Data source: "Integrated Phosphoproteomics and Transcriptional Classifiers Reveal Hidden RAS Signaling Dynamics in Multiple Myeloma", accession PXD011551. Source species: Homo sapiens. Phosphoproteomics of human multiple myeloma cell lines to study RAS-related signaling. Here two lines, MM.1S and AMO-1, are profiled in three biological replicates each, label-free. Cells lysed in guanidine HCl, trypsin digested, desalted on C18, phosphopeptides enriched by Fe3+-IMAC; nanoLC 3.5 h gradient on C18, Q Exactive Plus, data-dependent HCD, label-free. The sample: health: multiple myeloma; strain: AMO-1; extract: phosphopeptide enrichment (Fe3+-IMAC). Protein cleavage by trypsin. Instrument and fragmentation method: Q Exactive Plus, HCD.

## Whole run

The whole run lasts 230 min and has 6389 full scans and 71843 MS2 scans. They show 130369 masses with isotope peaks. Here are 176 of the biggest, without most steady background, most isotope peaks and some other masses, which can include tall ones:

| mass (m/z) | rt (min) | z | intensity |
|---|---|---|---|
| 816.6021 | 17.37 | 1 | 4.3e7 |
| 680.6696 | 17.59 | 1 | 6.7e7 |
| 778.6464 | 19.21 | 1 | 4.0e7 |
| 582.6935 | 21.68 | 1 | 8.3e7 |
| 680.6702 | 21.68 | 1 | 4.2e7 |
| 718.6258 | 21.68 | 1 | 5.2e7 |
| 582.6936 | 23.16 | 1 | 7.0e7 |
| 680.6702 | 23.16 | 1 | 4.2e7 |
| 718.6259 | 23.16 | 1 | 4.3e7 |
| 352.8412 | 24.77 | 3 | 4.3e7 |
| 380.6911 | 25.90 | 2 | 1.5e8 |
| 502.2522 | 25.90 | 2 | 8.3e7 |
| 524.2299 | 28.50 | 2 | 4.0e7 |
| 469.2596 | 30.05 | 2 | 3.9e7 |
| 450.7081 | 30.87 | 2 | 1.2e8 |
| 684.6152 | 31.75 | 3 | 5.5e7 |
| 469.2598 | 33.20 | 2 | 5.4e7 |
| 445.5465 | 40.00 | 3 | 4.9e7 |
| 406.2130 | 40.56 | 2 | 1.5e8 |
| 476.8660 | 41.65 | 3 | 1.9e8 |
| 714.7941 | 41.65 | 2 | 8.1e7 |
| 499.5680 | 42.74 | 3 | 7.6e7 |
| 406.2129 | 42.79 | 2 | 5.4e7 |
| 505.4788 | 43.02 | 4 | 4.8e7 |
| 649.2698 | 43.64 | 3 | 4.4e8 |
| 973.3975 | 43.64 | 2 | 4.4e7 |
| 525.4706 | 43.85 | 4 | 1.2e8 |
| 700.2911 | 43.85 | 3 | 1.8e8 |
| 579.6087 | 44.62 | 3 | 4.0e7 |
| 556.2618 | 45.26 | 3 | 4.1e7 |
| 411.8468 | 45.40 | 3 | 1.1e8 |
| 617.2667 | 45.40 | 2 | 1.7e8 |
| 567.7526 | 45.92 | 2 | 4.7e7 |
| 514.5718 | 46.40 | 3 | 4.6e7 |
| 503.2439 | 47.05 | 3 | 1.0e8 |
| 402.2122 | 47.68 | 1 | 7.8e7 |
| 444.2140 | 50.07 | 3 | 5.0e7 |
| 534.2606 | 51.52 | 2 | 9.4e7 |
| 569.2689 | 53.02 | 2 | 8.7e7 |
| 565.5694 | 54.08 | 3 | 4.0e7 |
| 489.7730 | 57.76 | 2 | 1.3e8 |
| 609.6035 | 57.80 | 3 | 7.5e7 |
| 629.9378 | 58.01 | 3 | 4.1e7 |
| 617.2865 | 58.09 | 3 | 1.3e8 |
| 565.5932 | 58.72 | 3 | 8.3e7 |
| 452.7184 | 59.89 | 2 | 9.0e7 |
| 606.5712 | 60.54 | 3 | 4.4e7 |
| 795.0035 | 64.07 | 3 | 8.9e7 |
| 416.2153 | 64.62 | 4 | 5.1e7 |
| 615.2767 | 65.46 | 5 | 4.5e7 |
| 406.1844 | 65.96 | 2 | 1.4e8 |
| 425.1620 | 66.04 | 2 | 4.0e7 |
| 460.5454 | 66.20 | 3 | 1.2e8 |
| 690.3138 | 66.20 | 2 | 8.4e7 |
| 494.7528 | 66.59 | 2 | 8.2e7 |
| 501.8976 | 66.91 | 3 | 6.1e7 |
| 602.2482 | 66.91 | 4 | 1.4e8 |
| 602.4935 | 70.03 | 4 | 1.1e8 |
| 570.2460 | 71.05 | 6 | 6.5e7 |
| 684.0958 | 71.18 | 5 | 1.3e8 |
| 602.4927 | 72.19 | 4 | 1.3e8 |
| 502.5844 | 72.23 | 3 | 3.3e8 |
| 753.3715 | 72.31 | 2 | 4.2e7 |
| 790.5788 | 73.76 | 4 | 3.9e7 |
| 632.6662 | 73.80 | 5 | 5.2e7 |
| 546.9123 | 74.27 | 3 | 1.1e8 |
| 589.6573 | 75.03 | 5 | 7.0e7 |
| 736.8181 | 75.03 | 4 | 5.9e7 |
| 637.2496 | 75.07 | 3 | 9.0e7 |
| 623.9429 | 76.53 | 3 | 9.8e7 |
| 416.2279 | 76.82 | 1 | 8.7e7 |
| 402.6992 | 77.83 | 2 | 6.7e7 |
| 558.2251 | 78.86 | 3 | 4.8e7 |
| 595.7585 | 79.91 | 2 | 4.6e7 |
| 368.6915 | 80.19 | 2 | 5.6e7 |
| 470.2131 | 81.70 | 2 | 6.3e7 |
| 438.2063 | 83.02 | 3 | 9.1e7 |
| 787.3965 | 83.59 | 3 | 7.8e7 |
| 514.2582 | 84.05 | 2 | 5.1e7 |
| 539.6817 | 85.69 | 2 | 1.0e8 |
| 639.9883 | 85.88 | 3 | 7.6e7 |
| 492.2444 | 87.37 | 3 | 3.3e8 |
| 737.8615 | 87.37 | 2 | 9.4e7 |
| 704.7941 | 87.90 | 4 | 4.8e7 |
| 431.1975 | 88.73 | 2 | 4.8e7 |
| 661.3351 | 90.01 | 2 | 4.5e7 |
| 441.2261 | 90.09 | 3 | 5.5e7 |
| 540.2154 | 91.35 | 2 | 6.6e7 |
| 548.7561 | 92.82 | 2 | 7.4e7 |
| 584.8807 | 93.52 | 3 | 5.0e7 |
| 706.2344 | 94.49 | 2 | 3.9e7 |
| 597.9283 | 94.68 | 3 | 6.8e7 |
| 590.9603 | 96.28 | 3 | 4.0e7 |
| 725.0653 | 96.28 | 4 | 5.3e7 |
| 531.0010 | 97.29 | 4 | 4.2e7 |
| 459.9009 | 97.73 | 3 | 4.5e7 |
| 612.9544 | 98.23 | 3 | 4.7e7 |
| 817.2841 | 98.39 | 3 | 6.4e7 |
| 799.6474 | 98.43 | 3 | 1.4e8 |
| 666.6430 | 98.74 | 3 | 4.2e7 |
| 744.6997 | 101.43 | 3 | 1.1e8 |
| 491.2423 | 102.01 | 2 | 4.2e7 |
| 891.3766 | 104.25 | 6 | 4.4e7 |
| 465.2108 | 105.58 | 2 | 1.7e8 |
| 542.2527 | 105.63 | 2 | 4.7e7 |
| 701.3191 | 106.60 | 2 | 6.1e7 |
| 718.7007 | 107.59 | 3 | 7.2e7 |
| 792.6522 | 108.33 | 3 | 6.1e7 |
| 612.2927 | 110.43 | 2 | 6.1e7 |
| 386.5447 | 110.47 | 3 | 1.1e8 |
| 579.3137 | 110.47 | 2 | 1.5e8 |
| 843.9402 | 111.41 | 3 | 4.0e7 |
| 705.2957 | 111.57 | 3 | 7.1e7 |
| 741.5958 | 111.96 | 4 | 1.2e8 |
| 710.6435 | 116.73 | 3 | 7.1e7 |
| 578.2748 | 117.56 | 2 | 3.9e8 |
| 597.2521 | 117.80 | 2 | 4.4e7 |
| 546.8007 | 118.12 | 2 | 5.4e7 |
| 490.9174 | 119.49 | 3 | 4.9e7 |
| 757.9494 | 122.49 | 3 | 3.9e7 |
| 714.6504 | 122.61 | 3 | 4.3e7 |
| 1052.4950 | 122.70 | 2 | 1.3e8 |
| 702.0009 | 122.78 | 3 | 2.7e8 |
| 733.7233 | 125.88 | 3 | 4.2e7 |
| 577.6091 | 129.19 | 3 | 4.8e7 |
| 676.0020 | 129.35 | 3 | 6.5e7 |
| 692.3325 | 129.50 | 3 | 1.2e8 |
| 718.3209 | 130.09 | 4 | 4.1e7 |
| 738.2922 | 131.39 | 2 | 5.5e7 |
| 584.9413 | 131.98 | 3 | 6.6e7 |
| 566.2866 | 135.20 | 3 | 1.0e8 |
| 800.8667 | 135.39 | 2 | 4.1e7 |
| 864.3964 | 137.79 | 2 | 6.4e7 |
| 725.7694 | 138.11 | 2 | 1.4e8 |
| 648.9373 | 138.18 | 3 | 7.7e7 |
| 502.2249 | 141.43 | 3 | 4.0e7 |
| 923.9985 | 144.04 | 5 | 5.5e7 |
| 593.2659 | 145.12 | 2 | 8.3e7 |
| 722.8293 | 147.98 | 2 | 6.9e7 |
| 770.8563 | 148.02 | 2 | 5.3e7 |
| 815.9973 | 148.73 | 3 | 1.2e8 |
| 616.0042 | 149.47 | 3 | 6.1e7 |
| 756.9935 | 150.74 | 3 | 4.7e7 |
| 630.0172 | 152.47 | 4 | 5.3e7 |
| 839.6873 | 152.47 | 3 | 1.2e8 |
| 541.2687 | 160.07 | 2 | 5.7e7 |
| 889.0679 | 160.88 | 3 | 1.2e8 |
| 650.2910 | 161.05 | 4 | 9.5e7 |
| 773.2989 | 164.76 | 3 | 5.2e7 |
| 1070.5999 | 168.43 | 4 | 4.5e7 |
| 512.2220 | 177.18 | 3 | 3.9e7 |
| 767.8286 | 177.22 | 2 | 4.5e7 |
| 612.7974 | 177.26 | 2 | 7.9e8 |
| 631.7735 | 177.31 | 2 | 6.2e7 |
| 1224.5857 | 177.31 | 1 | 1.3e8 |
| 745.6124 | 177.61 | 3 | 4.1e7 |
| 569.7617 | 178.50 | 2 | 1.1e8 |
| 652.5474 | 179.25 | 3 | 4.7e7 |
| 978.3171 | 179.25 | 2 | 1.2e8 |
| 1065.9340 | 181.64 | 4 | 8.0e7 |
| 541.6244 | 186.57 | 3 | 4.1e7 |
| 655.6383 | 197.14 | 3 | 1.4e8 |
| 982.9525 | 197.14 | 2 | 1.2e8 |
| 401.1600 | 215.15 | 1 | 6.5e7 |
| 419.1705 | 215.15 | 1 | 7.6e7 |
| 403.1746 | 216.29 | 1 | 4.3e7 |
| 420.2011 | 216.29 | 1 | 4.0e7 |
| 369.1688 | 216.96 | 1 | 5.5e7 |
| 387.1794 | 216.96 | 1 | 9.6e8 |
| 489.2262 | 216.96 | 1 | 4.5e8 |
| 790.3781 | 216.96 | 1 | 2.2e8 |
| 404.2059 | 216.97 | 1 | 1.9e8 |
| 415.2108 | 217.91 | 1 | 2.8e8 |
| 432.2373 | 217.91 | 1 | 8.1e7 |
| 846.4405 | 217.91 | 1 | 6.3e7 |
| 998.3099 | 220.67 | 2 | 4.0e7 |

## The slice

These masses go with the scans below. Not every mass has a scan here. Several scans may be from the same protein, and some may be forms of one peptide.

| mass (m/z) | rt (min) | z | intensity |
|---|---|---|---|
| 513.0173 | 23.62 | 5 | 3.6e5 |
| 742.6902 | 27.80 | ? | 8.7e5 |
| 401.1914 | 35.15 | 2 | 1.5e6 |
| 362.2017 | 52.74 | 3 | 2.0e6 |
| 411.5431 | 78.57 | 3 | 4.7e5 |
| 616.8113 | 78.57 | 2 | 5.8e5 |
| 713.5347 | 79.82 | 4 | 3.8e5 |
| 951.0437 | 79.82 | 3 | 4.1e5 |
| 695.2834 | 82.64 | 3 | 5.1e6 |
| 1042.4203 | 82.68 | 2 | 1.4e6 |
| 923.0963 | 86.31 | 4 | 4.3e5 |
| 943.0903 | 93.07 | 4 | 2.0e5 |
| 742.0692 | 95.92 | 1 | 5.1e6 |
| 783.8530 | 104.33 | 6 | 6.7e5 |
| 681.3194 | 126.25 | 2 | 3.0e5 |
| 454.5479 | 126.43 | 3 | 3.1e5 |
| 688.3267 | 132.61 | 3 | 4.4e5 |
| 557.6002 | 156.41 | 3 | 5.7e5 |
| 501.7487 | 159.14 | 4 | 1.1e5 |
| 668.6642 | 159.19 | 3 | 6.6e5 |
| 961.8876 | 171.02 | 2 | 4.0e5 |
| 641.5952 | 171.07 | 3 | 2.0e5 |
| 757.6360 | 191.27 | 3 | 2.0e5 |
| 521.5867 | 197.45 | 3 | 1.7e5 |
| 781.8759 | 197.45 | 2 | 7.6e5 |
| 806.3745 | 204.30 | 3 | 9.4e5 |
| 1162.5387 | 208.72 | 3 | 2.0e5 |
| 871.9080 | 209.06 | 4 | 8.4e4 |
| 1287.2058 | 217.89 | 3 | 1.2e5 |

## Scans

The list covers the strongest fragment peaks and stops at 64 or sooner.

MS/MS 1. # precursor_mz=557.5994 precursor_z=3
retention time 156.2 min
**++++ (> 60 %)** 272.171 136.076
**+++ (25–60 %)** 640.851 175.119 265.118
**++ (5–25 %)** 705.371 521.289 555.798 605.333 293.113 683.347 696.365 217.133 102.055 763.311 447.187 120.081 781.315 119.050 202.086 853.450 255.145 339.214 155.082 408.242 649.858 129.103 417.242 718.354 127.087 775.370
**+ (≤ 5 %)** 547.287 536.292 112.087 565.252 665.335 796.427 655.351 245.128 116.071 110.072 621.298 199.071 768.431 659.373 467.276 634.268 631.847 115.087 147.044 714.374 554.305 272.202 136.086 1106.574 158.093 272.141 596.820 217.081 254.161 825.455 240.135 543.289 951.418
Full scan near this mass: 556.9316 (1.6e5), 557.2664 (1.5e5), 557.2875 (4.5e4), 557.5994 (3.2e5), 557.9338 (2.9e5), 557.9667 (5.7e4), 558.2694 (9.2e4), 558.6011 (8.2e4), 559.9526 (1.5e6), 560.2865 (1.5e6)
Ranked matches:
* YEAVS(ph)PERLELER (confidence 99%)
Source protein: Mastermind-like protein 1 (MAML1, Q92585)
Peak annotations: y(1) = 175.119, y(3) = 417.242, y(5) = 659.373, y(6)^2 = 408.242, y(8)^2 = 521.289, b(2) = 293.113, y(1)-NH3 = 158.093, y(9)-H3PO4^2 = 555.798, y(10)-H3PO4^2 = 605.333, y(11)-H3PO4^2 = 640.851, y(12)-H3PO4^2 = 705.371, a(2) = 265.118, immonium E = 102.055, immonium R-NH3 = 112.087, immonium Y = 136.076

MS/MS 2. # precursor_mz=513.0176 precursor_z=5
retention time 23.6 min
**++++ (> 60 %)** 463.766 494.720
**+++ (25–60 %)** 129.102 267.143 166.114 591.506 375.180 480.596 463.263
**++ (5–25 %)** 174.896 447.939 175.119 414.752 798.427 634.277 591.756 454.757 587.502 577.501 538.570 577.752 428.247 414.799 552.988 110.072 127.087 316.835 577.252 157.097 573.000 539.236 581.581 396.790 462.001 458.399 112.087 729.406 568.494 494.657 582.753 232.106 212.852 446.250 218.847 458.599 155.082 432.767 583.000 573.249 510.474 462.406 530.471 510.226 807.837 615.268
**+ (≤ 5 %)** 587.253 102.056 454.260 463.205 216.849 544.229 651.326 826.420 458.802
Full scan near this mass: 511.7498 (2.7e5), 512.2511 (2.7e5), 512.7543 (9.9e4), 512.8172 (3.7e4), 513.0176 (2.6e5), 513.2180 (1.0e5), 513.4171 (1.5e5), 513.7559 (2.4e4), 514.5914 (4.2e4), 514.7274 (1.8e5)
Ranked matches:
* VGPGNHGT(ph)EGSGGERHSDTDSDRR via the M+1 peak (confidence 40%)
* VGPGNHGTEGS(ph)GGERHSDTDSDRR via the M+1 peak (confidence 30%)
* VGPGNHGTEGSGGERHS(ph)DTDSDRR via the M+1 peak (confidence 10%)
* none of these (confidence 20%)
Same sequence; the site is what is uncertain.
Source protein: Translocation protein SEC62 (SEC62, Q99442), if the peptide is right
Peak annotations, assuming the first: y(1) = 175.119, y(2)^2 = 166.114, y(3) = 446.250, y(4)^2 = 267.143, y(6)^2 = 375.180, b(2) = 157.097, y(15)-NH3^2 = 807.837, a(2) = 129.102, internal PGNHG = 463.205, immonium E = 102.056, immonium H = 110.072, immonium R-NH3 = 112.087

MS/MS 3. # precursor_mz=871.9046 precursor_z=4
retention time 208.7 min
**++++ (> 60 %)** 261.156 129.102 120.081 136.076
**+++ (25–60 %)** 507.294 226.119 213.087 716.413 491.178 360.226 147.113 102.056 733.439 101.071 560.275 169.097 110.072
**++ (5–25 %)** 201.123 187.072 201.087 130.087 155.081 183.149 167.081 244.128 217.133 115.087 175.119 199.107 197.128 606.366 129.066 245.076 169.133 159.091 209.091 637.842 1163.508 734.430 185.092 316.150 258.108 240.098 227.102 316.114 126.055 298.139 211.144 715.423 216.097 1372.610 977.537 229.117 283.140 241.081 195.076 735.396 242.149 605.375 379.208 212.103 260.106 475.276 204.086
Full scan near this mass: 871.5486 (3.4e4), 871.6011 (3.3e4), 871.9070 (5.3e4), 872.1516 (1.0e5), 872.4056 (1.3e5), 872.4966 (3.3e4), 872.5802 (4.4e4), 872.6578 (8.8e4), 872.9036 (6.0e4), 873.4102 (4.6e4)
Ranked matches:
* QLIHIQPFS(ph)LDAEQPDYDLDSEDEVFVNK (confidence 50%)
* QLIHIQPFSLDAEQPDYDLDS(ph)EDEVFVNK (confidence 35%)
* none of these (confidence 15%)
Same sequence; the site is what is uncertain.
Source protein: Enhancer of polycomb homolog 1 (EPC1, Q9H2F5)
Peak annotations, assuming the first: y(1) = 147.113, y(2) = 261.156, y(3) = 360.226, y(4) = 507.294, y(5) = 606.366, y(6) = 735.396, b(2) = 242.149, b(5) = 605.375, b(6) = 733.439, b(8) = 977.537, y(1)-H2O = 129.102, y(1)-NH3 = 130.087, y(2)-NH3 = 244.128, y(10)-H2O = 1163.508, b(6)-H2O = 715.423, b(6)-NH3 = 716.413, b(11)-H3PO4^2 = 637.842, a(1) = 101.071, internal PD-CO = 185.092, internal DA = 187.072, internal AE = 201.087, internal LD-CO = 201.123, internal PD = 213.087, internal QP = 226.119, internal LD = 229.117, internal EQ-H2O = 240.098, internal ED = 245.076, internal EQ = 258.108, internal LDS-H2O = 298.139, internal DAE = 316.114, internal LDS = 316.150, internal HIQ = 379.208, internal PDYD = 491.178, immonium E = 102.056, immonium H = 110.072, immonium F = 120.081, immonium Y = 136.076

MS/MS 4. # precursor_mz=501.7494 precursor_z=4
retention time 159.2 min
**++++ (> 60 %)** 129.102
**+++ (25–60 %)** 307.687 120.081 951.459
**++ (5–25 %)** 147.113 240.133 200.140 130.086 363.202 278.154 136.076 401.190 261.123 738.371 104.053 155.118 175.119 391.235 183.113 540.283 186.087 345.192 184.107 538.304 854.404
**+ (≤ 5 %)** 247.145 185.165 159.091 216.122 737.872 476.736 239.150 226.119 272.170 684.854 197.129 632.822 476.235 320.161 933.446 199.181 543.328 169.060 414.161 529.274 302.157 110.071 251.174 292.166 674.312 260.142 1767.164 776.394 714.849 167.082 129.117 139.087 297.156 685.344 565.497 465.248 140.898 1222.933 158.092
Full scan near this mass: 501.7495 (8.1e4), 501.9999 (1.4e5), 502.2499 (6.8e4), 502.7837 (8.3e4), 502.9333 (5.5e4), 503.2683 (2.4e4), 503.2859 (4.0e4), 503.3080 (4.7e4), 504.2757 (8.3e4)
Ranked matches:
* AKYPS(ph)LGQKPGGSDFLMK (confidence 99%)
Source protein: Alpha-endosulfine (ENSA, O43768)
Peak annotations: y(1) = 147.113, y(2) = 278.154, y(3) = 391.235, y(4) = 538.304, y(8) = 854.404, y(9) = 951.459, y(9)^2 = 476.235, y(10)^2 = 540.283, y(12)^2 = 632.822, b(2) = 200.140, b(3) = 363.202, y(1)-H2O = 129.102, y(1)-NH3 = 130.086, y(2)-H2O = 260.142, y(2)-NH3 = 261.123, y(9)-H2O = 933.446, b(2)-NH3 = 183.113, b(3)-H2O = 345.192, b(5)-H3PO4 = 529.274, b(14)-H3PO4^2 = 684.854, internal GQ-CO = 158.092, internal GQ = 186.087, internal KY = 292.166, internal PGGSD = 414.161, immonium M = 104.053, immonium F = 120.081, immonium Y = 136.076

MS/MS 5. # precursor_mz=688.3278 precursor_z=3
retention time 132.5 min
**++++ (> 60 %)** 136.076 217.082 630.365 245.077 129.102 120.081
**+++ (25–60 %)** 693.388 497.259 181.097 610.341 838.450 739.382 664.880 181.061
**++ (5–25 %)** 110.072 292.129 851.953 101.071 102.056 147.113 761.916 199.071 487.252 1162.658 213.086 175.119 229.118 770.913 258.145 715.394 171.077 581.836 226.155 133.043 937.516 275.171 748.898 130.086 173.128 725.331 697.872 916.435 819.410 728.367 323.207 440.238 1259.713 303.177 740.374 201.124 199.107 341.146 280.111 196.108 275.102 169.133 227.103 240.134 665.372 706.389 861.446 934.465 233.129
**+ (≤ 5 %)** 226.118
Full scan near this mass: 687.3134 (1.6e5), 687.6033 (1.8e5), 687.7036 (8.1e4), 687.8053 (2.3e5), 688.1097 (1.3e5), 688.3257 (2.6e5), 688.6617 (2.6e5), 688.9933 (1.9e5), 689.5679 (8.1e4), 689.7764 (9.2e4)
Ranked matches:
* DEYQTS(ph)PPKVVEIGHQR (confidence 98%)
Source protein: Microtubule-actin cross-linking factor 1, isoforms 1/2/3/4/5 (MACF1, Q9UPN3)
Peak annotations: y(1) = 175.119, y(2) = 303.177, y(3) = 440.238, y(4) = 497.259, y(5) = 610.341, y(6) = 739.382, y(7) = 838.450, y(8) = 937.516, y(10) = 1162.658, y(10)^2 = 581.836, y(11) = 1259.713, y(11)^2 = 630.365, b(2) = 245.077, y(12)-H3PO4^2 = 664.880, y(13)-H3PO4^2 = 715.394, y(14)-H2O^2 = 819.410, a(2) = 217.082, internal VE-CO = 201.124, internal PK = 226.155, internal VE = 229.118, internal YQ = 292.129, internal PPK = 323.207, immonium Q = 101.071, immonium E = 102.056, immonium H = 110.072, immonium Y = 136.076

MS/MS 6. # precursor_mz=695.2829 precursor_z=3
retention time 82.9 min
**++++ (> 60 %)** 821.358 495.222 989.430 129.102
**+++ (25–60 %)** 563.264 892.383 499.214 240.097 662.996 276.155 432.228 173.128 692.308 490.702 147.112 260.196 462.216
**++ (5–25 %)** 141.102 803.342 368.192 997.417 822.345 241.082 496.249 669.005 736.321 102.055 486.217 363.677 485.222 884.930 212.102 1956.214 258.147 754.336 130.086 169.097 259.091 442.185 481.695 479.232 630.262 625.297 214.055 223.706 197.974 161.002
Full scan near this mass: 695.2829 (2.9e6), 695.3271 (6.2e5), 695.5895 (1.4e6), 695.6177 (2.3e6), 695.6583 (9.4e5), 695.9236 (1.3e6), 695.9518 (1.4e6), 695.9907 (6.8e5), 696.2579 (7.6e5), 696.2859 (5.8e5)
Ranked matches:
* (ac)-S(ph)QKQEEENPAEETGEEK (confidence 99%)
Source protein: Alpha-endosulfine (ENSA, O43768)
Peak annotations: y(1) = 147.112, y(2) = 276.155, y(4) = 462.216, y(5) = 563.264, y(6) = 692.308, y(7) = 821.358, y(8) = 892.383, y(9) = 989.430, y(9)^2 = 495.222, y(1)-H2O = 129.102, y(1)-NH3 = 130.086, y(2)-H2O = 258.147, y(7)-H2O = 803.342, y(9)-H2O^2 = 486.217, b(2)-H3PO4 = 240.097, b(3)-H3PO4 = 368.192, b(4)-H3PO4 = 496.249, b(5)-H3PO4 = 625.297, b(6)-H3PO4 = 754.336, b(7)-H3PO4^2 = 442.185, b(8)-H3PO4 = 997.417, b(8)-H3PO4^2 = 499.214, internal PA-CO = 141.102, internal PA = 169.097, internal NP = 212.102, internal EE-H2O = 241.082, internal EE = 259.091, immonium E = 102.055

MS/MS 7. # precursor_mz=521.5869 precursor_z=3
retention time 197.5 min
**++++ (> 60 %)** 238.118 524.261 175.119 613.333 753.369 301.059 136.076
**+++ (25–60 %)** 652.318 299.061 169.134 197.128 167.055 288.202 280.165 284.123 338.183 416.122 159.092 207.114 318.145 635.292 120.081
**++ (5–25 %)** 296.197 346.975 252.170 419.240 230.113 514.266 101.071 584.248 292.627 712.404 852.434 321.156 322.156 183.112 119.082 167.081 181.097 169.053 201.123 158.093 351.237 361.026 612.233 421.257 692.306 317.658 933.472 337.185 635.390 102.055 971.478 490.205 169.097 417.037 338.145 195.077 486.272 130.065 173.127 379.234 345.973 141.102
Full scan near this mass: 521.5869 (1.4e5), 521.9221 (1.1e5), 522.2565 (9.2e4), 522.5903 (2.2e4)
Ranked matches:
* AYT(ph)PVVVTQWYR (confidence 99%)
Source protein: Cyclin-dependent kinase 11A (CDK11A, Q9UQ88)
Peak annotations: y(1) = 175.119, y(2) = 338.183, y(3) = 524.261, y(4) = 652.318, y(5) = 753.369, y(6) = 852.434, b(3) = 416.122, b(5) = 612.233, y(1)-NH3 = 158.093, y(2)-NH3 = 321.156, y(4)-NH3 = 635.292, b(3)-H3PO4 = 318.145, b(5)-H3PO4 = 514.266, b(6)-H3PO4 = 613.333, b(7)-H3PO4 = 712.404, a(2) = 207.114, a(5) = 584.248, internal PV-CO = 169.134, internal VT-CO = 173.127, internal VT-H2O = 183.112, internal PV = 197.128, internal VT = 201.123, internal TQ = 230.113, internal PVV = 296.197, immonium Q = 101.071, immonium Y = 136.076, immonium W = 159.092

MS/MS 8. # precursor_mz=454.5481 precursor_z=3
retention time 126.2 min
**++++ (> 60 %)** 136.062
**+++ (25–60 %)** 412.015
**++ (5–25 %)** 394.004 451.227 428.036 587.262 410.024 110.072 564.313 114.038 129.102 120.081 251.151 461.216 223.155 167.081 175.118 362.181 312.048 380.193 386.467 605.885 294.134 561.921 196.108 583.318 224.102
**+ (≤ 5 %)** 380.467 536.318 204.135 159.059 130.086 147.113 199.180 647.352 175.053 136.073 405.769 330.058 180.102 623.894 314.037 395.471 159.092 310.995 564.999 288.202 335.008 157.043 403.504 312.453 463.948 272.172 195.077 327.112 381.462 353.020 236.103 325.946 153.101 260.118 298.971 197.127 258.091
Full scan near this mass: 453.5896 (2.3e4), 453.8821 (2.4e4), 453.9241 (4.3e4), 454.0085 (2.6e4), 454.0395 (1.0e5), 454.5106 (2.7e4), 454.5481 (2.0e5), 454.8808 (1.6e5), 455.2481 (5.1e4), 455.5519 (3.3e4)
Ranked matches:
* HIEALLGS(ph)PC(cam)GK (confidence 99%)
Source protein: Isoform 3 of Cysteine--tRNA ligase, cytoplasmic (CARS1, P49589-3)
Peak annotations: y(1) = 147.113, y(2) = 204.135, y(4) = 461.216, b(2) = 251.151, b(3) = 380.193, b(4) = 451.227, b(5) = 564.313, y(1)-H2O = 129.102, y(1)-NH3 = 130.086, y(6)-H3PO4 = 587.262, y(6)-H3PO4^2 = 294.134, b(3)-H2O = 362.181, a(2) = 223.155, a(5) = 536.318, immonium H = 110.072

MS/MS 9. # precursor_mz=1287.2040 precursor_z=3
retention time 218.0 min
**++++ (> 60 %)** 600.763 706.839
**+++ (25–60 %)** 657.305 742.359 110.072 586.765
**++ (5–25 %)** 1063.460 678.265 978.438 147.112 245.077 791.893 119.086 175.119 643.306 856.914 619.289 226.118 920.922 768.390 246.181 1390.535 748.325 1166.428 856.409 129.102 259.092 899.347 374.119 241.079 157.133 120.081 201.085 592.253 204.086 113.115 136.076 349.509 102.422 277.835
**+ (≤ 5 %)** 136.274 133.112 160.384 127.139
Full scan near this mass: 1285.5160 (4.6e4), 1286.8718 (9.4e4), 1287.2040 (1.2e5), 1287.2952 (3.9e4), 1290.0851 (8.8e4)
Ranked matches: no confident match

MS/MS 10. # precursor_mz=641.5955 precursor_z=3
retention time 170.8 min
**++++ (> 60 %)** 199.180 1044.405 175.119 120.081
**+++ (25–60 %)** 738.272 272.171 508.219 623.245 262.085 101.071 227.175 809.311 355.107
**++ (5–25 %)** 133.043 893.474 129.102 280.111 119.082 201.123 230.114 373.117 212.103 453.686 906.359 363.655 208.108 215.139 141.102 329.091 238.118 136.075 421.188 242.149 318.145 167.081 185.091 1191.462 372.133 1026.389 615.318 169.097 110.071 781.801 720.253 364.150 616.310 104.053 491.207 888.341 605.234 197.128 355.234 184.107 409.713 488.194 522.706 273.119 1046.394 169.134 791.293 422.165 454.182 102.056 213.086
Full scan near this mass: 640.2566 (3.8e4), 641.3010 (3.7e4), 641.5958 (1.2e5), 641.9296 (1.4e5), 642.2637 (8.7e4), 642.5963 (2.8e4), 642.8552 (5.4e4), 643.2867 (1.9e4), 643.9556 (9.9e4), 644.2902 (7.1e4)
Ranked matches:
* LLQTC(cam)FSS(ph)PADDSMDR (confidence 90%)
* LLQTC(cam)FS(ph)SPADDSMDR (confidence 5%)
Same sequence; the site is what is uncertain.
Source protein: Hsp70-binding protein 1 (HSPBP1, Q9NZL4)
Peak annotations, assuming the first: y(1) = 175.119, y(3) = 421.188, y(4) = 508.219, y(5) = 623.245, y(6) = 738.272, y(7) = 809.311, y(8) = 906.359, y(8)^2 = 453.686, b(2) = 227.175, b(3) = 355.234, b(5) = 616.310, y(2)-NH3 = 273.119, y(5)-H2O = 605.234, y(7)-H2O = 791.293, y(9)-H3PO4^2 = 488.194, a(2) = 199.180, internal PA-CO = 141.102, internal PA = 169.097, internal QT-H2O = 212.103, internal QT = 230.114, internal LQ = 242.149, internal TC(cam) = 262.085, immonium Q = 101.071, immonium M = 104.053, immonium F = 120.081, immonium C(cam) = 133.043

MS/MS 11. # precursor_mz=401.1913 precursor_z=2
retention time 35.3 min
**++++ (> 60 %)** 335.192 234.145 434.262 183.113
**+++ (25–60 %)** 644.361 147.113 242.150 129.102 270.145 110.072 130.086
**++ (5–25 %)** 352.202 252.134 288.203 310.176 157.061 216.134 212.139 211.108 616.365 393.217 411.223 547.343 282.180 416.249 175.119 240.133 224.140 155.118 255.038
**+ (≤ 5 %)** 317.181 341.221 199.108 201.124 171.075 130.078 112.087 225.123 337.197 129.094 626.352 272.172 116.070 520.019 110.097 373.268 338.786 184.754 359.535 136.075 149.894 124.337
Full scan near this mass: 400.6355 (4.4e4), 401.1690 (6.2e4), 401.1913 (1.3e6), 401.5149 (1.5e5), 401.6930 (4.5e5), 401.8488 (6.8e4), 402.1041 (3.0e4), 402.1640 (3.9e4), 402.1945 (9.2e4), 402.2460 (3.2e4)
Ranked matches:
* SS(ph)LVTSK (confidence 80%)
* S(ph)SLVTSK (confidence 15%)
Same sequence; the site is what is uncertain.
Source protein: Alpha-endosulfine (ENSA, O43768)
Peak annotations, assuming the first: y(1) = 147.113, y(2) = 234.145, y(3) = 335.192, y(4) = 434.262, y(5) = 547.343, b(2) = 255.038, y(1)-H2O = 129.102, y(1)-NH3 = 130.086, y(2)-H2O = 216.134, y(3)-H2O = 317.181, y(4)-H2O = 416.249, y(6)-H3PO4 = 616.365, b(2)-H3PO4 = 157.061, b(3)-H3PO4 = 270.145, parent-H3PO4^2 = 352.202, internal VT-H2O = 183.113, internal VT = 201.124

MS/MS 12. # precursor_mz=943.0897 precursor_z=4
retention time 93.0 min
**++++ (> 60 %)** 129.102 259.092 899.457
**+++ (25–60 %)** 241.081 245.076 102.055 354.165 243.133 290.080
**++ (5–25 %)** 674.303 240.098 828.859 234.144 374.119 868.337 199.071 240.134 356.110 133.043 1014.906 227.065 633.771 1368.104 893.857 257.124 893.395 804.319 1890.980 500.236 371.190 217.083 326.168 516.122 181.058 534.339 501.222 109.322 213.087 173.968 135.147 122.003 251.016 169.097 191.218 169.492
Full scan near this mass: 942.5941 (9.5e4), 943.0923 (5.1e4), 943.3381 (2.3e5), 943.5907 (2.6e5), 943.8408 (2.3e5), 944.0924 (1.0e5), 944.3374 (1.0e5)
Ranked matches:
* EELEQQT(ph)DGDC(cam)EEDEEEENDGET(ph)PKSSHEKS (confidence 60%)
* none of these (confidence 40%)
Source protein: Translocation protein SEC62 (SEC62, Q99442), if the peptide is right
Peak annotations: y(2) = 234.144, y(6) = 674.303, y(8) = 899.457, y(11)^2 = 633.771, b(2) = 259.092, b(4) = 501.222, y(14)-NH3^2 = 804.319, y(15)-H2O^2 = 868.337, y(18)-H3PO4^2 = 1014.906, b(2)-H2O = 241.081, b(3)-H2O = 354.165, a(1) = 102.055, internal ED-CO = 217.083, internal ED-H2O = 227.065, internal EL = 243.133, internal ED = 245.076, internal QQ = 257.124, internal C(cam)E = 290.080, internal EED-H2O = 356.110, internal LEQ = 371.190, internal EED = 374.119, internal ELEQ = 500.236, immonium C(cam) = 133.043

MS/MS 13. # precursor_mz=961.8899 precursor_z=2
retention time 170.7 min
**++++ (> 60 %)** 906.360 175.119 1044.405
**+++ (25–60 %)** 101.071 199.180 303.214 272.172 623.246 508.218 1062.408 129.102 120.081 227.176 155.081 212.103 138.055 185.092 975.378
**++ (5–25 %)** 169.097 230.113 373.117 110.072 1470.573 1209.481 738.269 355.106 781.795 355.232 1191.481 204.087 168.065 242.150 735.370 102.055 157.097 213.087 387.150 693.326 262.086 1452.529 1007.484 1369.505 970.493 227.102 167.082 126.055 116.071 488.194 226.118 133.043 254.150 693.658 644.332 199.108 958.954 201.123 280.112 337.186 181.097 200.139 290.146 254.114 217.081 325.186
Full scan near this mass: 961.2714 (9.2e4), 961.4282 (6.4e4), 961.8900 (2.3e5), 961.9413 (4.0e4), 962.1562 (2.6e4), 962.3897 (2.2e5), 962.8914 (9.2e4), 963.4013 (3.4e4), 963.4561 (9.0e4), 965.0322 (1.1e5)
Same neutral mass as scan 10, in a different charge state and at about the same time. Recurring here: scan 10's b(2), b(3), y(1), y(4), y(5), y(6) and y(8).
Ranked matches:
* LLQTC(cam)FSS(ph)PADDSMDR (confidence 99%)
Source protein: Hsp70-binding protein 1 (HSPBP1, Q9NZL4)
Peak annotations: y(1) = 175.119, y(2) = 290.146, y(4) = 508.218, y(5) = 623.246, y(6) = 738.269, y(8) = 906.360, b(2) = 227.176, b(3) = 355.232, y(9)-H3PO4 = 975.378, y(9)-H3PO4^2 = 488.194, y(10)-H3PO4 = 1062.408, y(11)-H3PO4 = 1209.481, y(12)-H3PO4 = 1369.505, y(13)-H3PO4 = 1470.573, a(2) = 199.180, immonium Q = 101.071, immonium F = 120.081, immonium C(cam) = 133.043

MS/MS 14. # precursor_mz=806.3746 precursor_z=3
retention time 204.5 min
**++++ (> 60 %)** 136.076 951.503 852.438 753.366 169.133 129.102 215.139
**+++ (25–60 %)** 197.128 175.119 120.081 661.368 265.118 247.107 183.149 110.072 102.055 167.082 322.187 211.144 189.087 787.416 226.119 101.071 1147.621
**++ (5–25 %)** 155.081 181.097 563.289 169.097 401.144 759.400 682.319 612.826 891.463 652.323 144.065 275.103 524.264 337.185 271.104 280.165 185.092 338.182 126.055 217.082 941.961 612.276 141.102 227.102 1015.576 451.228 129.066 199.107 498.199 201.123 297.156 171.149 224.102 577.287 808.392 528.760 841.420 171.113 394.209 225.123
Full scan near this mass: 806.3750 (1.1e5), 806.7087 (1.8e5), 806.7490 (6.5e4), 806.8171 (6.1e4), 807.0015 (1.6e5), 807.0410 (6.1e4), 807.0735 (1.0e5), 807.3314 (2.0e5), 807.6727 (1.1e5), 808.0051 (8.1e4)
Compared with scan 7, the neutral mass is about 854.36 Da heavier. The peaks in common include scan 7's y(1), y(2), y(3), y(4), y(5) and y(6).
Ranked matches:
* EYGS(ph)PLKAYT(ph)PVVVTQWYR (confidence 80%)
* none of these (confidence 20%)
Source protein: Cyclin-dependent kinase 11A (CDK11A, Q9UQ88), if the peptide is right
Peak annotations: y(1) = 175.119, y(2) = 338.182, y(3) = 524.264, y(4) = 652.323, y(5) = 753.366, y(6) = 852.438, y(7) = 951.503, y(9) = 1147.621, b(2)-H2O = 275.103, a(1) = 102.055, a(2) = 265.118, immonium Q = 101.071, immonium Y = 136.076

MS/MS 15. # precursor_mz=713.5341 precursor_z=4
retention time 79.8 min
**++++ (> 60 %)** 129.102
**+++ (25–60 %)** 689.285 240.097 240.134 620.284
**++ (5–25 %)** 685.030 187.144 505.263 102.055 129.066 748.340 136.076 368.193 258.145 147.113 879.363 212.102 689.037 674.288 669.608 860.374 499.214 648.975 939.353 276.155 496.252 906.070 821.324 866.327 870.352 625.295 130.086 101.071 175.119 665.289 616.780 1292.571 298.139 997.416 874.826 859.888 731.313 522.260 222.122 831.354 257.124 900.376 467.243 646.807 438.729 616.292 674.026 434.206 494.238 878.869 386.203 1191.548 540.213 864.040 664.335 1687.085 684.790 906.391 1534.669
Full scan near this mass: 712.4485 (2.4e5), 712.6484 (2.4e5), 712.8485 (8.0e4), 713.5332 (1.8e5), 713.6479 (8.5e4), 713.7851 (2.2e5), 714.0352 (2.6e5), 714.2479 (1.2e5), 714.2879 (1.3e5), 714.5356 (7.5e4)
Ranked matches:
* S(ph)QKQEEENPAEET(ph)GEEKQDTQEK (confidence 90%)
Source protein: Alpha-endosulfine (ENSA, O43768)
Peak annotations: y(1) = 147.113, y(2) = 276.155, y(4) = 505.263, y(5) = 620.284, y(6) = 748.340, y(7)^2 = 438.729, y(10) = 1191.548, b(7) = 939.353, y(1)-H2O = 129.102, y(1)-NH3 = 130.086, y(2)-H2O = 258.145, y(3)-H2O = 386.203, y(6)-NH3 = 731.313, y(8)-H2O^2 = 494.238, b(15)-H3PO4^2 = 874.826, parent-H3PO4^4 = 689.037, internal PAE = 298.139, immonium Q = 101.071, immonium E = 102.055, parent-H3PO4^4+i = 689.285

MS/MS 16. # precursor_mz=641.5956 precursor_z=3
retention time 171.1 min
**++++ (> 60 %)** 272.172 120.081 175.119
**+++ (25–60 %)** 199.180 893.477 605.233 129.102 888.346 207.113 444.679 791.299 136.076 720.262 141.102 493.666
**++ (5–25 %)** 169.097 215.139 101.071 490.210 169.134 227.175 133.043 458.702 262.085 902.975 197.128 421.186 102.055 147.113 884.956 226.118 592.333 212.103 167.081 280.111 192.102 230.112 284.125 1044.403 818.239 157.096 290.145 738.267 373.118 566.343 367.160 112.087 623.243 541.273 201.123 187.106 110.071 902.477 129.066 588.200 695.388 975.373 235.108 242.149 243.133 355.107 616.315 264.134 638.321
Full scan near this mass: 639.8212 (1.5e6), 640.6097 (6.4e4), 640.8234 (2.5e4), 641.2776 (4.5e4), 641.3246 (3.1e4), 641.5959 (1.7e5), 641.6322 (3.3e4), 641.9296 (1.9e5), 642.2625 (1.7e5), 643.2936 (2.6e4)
Same neutral mass as scan 13, in a different charge state and at about the same time. A modification may sit on another residue here, which would move the fragments between the two sites. Shared peaks include that scan's b(2), y(1) and y(2).
Ranked matches:
* LLQTC(cam)FSSPADDS(ph)MDR (confidence 99%)
Source protein: Hsp70-binding protein 1 (HSPBP1, Q9NZL4)
Peak annotations: y(1) = 175.119, y(2) = 290.145, y(3) = 421.186, y(6) = 818.239, y(8)^2 = 493.666, b(2) = 227.175, b(5) = 616.315, y(4)-H3PO4 = 490.210, y(5)-H3PO4 = 605.233, y(6)-H3PO4 = 720.262, y(7)-H3PO4 = 791.299, y(8)-H3PO4 = 888.346, y(8)-H3PO4^2 = 444.679, a(2) = 199.180, internal PA-CO = 141.102, internal PA = 169.097, internal FS-CO = 207.113, internal QT-H2O = 212.103, internal QT = 230.112, internal FS = 235.108, internal LQ = 242.149, internal TC(cam) = 262.085, internal PAD = 284.125, immonium Q = 101.071, immonium R-NH3 = 112.087, immonium F = 120.081, immonium C(cam) = 133.043

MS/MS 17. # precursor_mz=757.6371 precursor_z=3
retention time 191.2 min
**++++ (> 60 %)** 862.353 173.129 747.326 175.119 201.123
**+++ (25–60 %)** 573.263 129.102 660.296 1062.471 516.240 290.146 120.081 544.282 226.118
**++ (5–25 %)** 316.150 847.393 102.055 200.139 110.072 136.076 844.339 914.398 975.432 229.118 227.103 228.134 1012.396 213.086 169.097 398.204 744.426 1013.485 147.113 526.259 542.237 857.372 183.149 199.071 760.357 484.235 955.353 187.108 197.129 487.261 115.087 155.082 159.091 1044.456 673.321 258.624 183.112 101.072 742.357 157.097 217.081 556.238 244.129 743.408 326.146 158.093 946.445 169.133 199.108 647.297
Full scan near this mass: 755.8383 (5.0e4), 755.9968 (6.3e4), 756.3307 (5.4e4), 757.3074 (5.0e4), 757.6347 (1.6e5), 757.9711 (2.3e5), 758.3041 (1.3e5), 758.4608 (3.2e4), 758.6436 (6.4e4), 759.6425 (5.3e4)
Ranked matches:
* TVS(ph)QQS(ph)FDGVSLDSSGPEDR (confidence 90%)
Source protein: Bridge-like lipid transfer protein family member 3A (BLTP3A, Q6BDS2)
Peak annotations: y(1) = 175.119, y(2) = 290.146, y(4) = 516.240, y(4)^2 = 258.624, y(5) = 573.263, y(6) = 660.296, y(7) = 747.326, y(8) = 862.353, y(9) = 975.432, y(10) = 1062.471, b(2) = 201.123, y(1)-NH3 = 158.093, y(5)-NH3 = 556.238, y(8)-H2O = 844.339, y(10)-H2O = 1044.456, b(2)-H2O = 183.112, b(4)-H3PO4 = 398.204, b(5)-H3PO4 = 526.259, b(8)-H3PO4 = 955.353, a(2) = 173.129, internal GV-CO = 129.102, internal GP = 155.082, internal GV = 157.097, internal VS-H2O = 169.097, internal VS = 187.108, internal PE-CO = 199.108, internal GVS-H2O = 226.118, internal PE = 227.103, internal LD = 229.118, internal GVS = 244.129, internal SLD = 316.150, immonium Q = 101.072, immonium E = 102.055, immonium F = 120.081

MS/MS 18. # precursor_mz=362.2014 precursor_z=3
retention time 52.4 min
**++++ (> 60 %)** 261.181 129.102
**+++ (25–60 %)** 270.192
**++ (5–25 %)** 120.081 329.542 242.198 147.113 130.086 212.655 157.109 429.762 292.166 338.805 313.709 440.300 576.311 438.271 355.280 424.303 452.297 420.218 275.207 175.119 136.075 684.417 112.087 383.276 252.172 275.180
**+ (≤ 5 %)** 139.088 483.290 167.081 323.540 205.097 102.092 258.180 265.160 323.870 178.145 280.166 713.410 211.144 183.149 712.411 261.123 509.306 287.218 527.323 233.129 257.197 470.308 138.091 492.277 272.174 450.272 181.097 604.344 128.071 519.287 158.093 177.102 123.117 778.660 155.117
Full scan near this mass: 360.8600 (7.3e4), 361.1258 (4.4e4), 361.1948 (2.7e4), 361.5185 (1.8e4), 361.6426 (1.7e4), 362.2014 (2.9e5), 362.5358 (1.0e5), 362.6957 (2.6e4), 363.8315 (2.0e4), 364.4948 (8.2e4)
Ranked matches:
* RLIS(ph)PYKK (confidence 98%)
Source protein: Histone acetyltransferase type B catalytic subunit (HAT1, O14929)
Peak annotations: y(1) = 147.113, y(2) = 275.207, y(3) = 438.271, b(2) = 270.192, b(3) = 383.276, y(1)-H2O = 129.102, y(1)-NH3 = 130.086, y(2)-H2O = 257.197, y(2)-NH3 = 258.180, y(5)-H3PO4 = 604.344, b(4)-H3PO4 = 452.297, b(5)-H3PO4^2 = 275.180, b(6)-H3PO4 = 712.411, a(2) = 242.198, a(3) = 355.280, parent-H3PO4^3 = 329.542, immonium R-NH3 = 112.087, immonium Y = 136.075

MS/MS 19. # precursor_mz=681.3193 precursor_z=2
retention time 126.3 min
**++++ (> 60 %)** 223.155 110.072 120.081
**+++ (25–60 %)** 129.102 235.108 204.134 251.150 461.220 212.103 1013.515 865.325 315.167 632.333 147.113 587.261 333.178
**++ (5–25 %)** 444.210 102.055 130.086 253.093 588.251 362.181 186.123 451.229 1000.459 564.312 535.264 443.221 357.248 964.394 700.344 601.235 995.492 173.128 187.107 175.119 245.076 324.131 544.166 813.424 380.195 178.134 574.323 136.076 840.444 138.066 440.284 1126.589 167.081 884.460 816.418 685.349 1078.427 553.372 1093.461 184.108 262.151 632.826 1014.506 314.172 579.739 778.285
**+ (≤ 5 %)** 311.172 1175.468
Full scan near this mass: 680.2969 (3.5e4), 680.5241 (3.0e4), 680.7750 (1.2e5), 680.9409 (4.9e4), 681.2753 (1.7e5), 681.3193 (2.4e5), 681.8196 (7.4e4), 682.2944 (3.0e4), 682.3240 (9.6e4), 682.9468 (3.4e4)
The same neutral mass as scan 8, in a different charge state and at about the same time. The peaks in common include that scan's b(2), b(3), b(4), b(5), y(1), y(2) and y(4).
Ranked matches:
* HIEALLGS(ph)PC(cam)GK (confidence 99%)
Source protein: Isoform 3 of Cysteine--tRNA ligase, cytoplasmic (CARS1, P49589-3)
Peak annotations: y(1) = 147.113, y(2) = 204.134, y(4) = 461.220, b(2) = 251.150, b(3) = 380.195, b(4) = 451.229, b(5) = 564.312, y(1)-H2O = 129.102, y(1)-NH3 = 130.086, y(2)-H2O = 186.123, y(2)-NH3 = 187.107, y(6)-H3PO4 = 587.261, y(7)-H3PO4 = 700.344, y(8)-H3PO4 = 813.424, y(9)-H3PO4 = 884.460, y(10)-H3PO4 = 1013.515, y(11)-H3PO4 = 1126.589, b(3)-H2O = 362.181, a(2) = 223.155, parent-H3PO4^2 = 632.333, internal IEA = 314.172, immonium E = 102.055, immonium H = 110.072

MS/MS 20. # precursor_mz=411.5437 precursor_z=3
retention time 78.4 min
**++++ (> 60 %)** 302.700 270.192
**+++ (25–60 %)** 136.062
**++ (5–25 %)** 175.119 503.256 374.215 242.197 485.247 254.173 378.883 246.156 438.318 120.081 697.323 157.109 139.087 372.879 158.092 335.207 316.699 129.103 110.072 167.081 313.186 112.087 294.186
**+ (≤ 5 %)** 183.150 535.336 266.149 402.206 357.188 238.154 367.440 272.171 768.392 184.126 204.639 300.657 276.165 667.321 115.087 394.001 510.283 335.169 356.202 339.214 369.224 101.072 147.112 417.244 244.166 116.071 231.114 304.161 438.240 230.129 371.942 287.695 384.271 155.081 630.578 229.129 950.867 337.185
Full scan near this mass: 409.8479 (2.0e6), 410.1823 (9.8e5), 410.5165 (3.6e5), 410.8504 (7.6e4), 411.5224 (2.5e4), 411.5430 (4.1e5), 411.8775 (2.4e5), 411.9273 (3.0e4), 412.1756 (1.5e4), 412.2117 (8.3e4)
Ranked matches:
* RIPVS(ph)PEQAR (confidence 99%)
Source protein: Actin-related protein 8 (ACTR8, Q9H981)
Peak annotations: y(1) = 175.119, y(2) = 246.156, y(3) = 374.215, y(4) = 503.256, y(5)^2 = 300.657, b(2) = 270.192, b(3)^2 = 184.126, y(1)-H2O = 157.109, y(1)-NH3 = 158.092, y(2)-NH3 = 229.129, y(3)-H2O = 356.202, y(3)-NH3 = 357.188, y(4)-H2O = 485.247, y(6)-H3PO4^2 = 335.169, y(7)-H3PO4 = 768.392, b(5)-H3PO4 = 535.336, b(6)-H3PO4^2 = 316.699, a(2) = 242.197, parent-H3PO4^3 = 378.883, immonium Q = 101.072, immonium R-NH3 = 112.087

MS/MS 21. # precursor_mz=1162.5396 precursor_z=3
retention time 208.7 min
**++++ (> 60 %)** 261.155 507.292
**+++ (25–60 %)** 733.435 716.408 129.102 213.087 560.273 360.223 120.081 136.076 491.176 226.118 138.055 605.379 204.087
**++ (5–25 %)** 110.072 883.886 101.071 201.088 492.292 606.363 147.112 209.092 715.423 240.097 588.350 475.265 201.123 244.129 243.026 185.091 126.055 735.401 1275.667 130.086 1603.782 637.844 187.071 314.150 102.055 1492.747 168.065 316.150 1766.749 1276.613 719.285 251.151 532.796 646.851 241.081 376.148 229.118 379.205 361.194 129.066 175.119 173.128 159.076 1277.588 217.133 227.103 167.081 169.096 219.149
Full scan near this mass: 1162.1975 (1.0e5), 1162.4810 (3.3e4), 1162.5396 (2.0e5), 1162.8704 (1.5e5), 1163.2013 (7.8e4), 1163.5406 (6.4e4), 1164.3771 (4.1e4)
Ranked matches:
* QLIHIQPFSLDAEQPDYDLDS(ph)EDEVFVNK via the M+1 peak (confidence 90%)
Source protein: Enhancer of polycomb homolog 1 (EPC1, Q9H2F5)
Peak annotations: y(1) = 147.112, y(2) = 261.155, y(3) = 360.223, y(4) = 507.292, y(5) = 606.363, y(6) = 735.401, b(4) = 492.292, b(5) = 605.379, b(6) = 733.435, b(9)^2 = 532.796, b(11)^2 = 646.851, y(1)-H2O = 129.102, y(1)-NH3 = 130.086, y(2)-NH3 = 244.129, y(11)-H3PO4 = 1276.613, y(15)-H3PO4^2 = 883.886, b(4)-NH3 = 475.265, b(5)-NH3 = 588.350, b(6)-H2O = 715.423, b(6)-NH3 = 716.408, b(11)-NH3 = 1275.667, b(11)-H2O^2 = 637.844, a(1) = 101.071, internal DA-CO = 159.076, internal SL-CO = 173.128, internal PD-CO = 185.091, internal DA = 187.071, internal AE = 201.088, internal SL = 201.123, internal PD = 213.087, internal QP = 226.118, internal LD = 229.118, internal IH = 251.151, internal SLD = 316.150, internal PDY = 376.148, internal HIQ = 379.205, internal PDYD = 491.176, internal PFSLD = 560.273, internal PDYDLD = 719.285, immonium E = 102.055, immonium H = 110.072, immonium F = 120.081, immonium Y = 136.076

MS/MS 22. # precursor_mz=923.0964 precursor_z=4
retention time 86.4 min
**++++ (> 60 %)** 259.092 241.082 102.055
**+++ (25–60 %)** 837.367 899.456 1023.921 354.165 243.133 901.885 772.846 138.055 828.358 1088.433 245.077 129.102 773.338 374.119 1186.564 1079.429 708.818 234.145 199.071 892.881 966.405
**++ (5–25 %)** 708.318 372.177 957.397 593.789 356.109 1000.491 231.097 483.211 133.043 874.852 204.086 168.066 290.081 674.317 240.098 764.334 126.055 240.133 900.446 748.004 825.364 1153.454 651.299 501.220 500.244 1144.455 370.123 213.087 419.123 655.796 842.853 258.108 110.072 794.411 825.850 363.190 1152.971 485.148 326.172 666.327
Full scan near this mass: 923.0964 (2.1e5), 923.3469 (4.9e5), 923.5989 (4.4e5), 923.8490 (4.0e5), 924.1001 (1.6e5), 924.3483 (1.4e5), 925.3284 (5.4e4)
Ranked matches:
* EELEQQT(ph)DGDC(cam)EEDEEEENDGETPKSSHEKS (confidence 99%)
Source protein: Translocation protein SEC62 (SEC62, Q99442)
Peak annotations: y(2) = 234.145, y(3) = 363.190, y(4) = 500.244, y(6) = 674.317, y(8) = 899.456, y(9) = 1000.491, y(11) = 1186.564, y(11)^2 = 593.789, y(12)^2 = 651.299, y(13)^2 = 708.318, y(14)^2 = 772.846, y(15)^2 = 837.367, y(16)^2 = 901.885, y(17)^2 = 966.405, y(18)^2 = 1023.921, y(19)^2 = 1088.433, y(20)^2 = 1152.971, y(29)^3 = 1144.455, b(2) = 259.092, b(3) = 372.177, b(4) = 501.220, y(14)-NH3^2 = 764.334, y(15)-H2O^2 = 828.358, y(16)-H2O^2 = 892.881, y(17)-H2O^2 = 957.397, y(19)-H2O^2 = 1079.429, b(2)-H2O = 241.082, b(3)-H2O = 354.165, b(4)-H2O = 483.211, a(1) = 102.055, a(2) = 231.097, internal EQ-H2O = 240.098, internal EL = 243.133, internal ED = 245.077, internal EQ = 258.108, internal C(cam)E = 290.081, internal EED-H2O = 356.109, internal EED = 374.119, internal C(cam)EE = 419.123, immonium H = 110.072, immonium C(cam) = 133.043, y(13)^2+i = 708.818

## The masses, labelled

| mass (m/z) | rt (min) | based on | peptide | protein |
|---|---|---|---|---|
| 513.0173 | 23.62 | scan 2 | VGPGNHGT(ph)EGSGGERHSDTDSDRR via the M+1 peak (only a guess) | SEC62, if the peptide is right |
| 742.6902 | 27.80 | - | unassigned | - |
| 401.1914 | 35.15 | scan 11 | SS(ph)LVTSK (site uncertain) | ENSA |
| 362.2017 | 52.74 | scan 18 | RLIS(ph)PYKK | HAT1 |
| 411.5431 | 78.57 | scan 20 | RIPVS(ph)PEQAR | ACTR8 |
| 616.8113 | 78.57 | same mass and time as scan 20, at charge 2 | RIPVS(ph)PEQAR | ACTR8 |
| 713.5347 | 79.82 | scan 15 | S(ph)QKQEEENPAEET(ph)GEEKQDTQEK | ENSA |
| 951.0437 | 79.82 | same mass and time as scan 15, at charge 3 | S(ph)QKQEEENPAEET(ph)GEEKQDTQEK | ENSA |
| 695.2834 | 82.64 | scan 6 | (ac)-S(ph)QKQEEENPAEETGEEK | ENSA |
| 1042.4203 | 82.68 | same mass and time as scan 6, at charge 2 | (ac)-S(ph)QKQEEENPAEETGEEK | ENSA |
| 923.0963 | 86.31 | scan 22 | EELEQQT(ph)DGDC(cam)EEDEEEENDGETPKSSHEKS | SEC62 |
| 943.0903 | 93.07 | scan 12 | EELEQQT(ph)DGDC(cam)EEDEEEENDGET(ph)PKSSHEKS (uncertain) | SEC62, if the peptide is right |
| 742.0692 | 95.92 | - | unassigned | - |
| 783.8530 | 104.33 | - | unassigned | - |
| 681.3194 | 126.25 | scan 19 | HIEALLGS(ph)PC(cam)GK | CARS1 |
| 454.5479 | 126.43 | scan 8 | HIEALLGS(ph)PC(cam)GK | CARS1 |
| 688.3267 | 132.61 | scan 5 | DEYQTS(ph)PPKVVEIGHQR | MACF1 |
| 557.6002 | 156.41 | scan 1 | YEAVS(ph)PERLELER | MAML1 |
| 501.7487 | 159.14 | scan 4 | AKYPS(ph)LGQKPGGSDFLMK | ENSA |
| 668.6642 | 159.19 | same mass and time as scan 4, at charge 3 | AKYPS(ph)LGQKPGGSDFLMK | ENSA |
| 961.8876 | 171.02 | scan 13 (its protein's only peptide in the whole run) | LLQTC(cam)FSS(ph)PADDSMDR | HSPBP1 (rests on one peptide) |
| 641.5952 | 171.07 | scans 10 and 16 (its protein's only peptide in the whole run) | LLQTC(cam)FSSPADDS(ph)MDR | HSPBP1 (rests on one peptide) |
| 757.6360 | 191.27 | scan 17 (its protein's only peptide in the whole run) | TVS(ph)QQS(ph)FDGVSLDSSGPEDR | BLTP3A (rests on one peptide) |
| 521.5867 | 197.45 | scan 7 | AYT(ph)PVVVTQWYR | CDK11A |
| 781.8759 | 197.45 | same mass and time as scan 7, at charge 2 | AYT(ph)PVVVTQWYR | CDK11A |
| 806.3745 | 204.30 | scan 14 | EYGS(ph)PLKAYT(ph)PVVVTQWYR (uncertain) | CDK11A, if the peptide is right |
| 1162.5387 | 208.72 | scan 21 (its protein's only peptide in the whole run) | QLIHIQPFSLDAEQPDYDLDS(ph)EDEVFVNK via the M+1 peak | EPC1 (rests on one peptide) |
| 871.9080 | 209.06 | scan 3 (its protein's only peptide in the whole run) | QLIHIQPFS(ph)LDAEQPDYDLDSEDEVFVNK (site uncertain) | EPC1 (rests on one peptide) |
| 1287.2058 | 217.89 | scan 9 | unassigned | - |

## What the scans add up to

- Scans 4, 6, 11 and 15: 4 peptides of Alpha-endosulfine (ENSA, O43768). These scans cover residues 2-24, 39-56 and 108-114 of its 121 residues.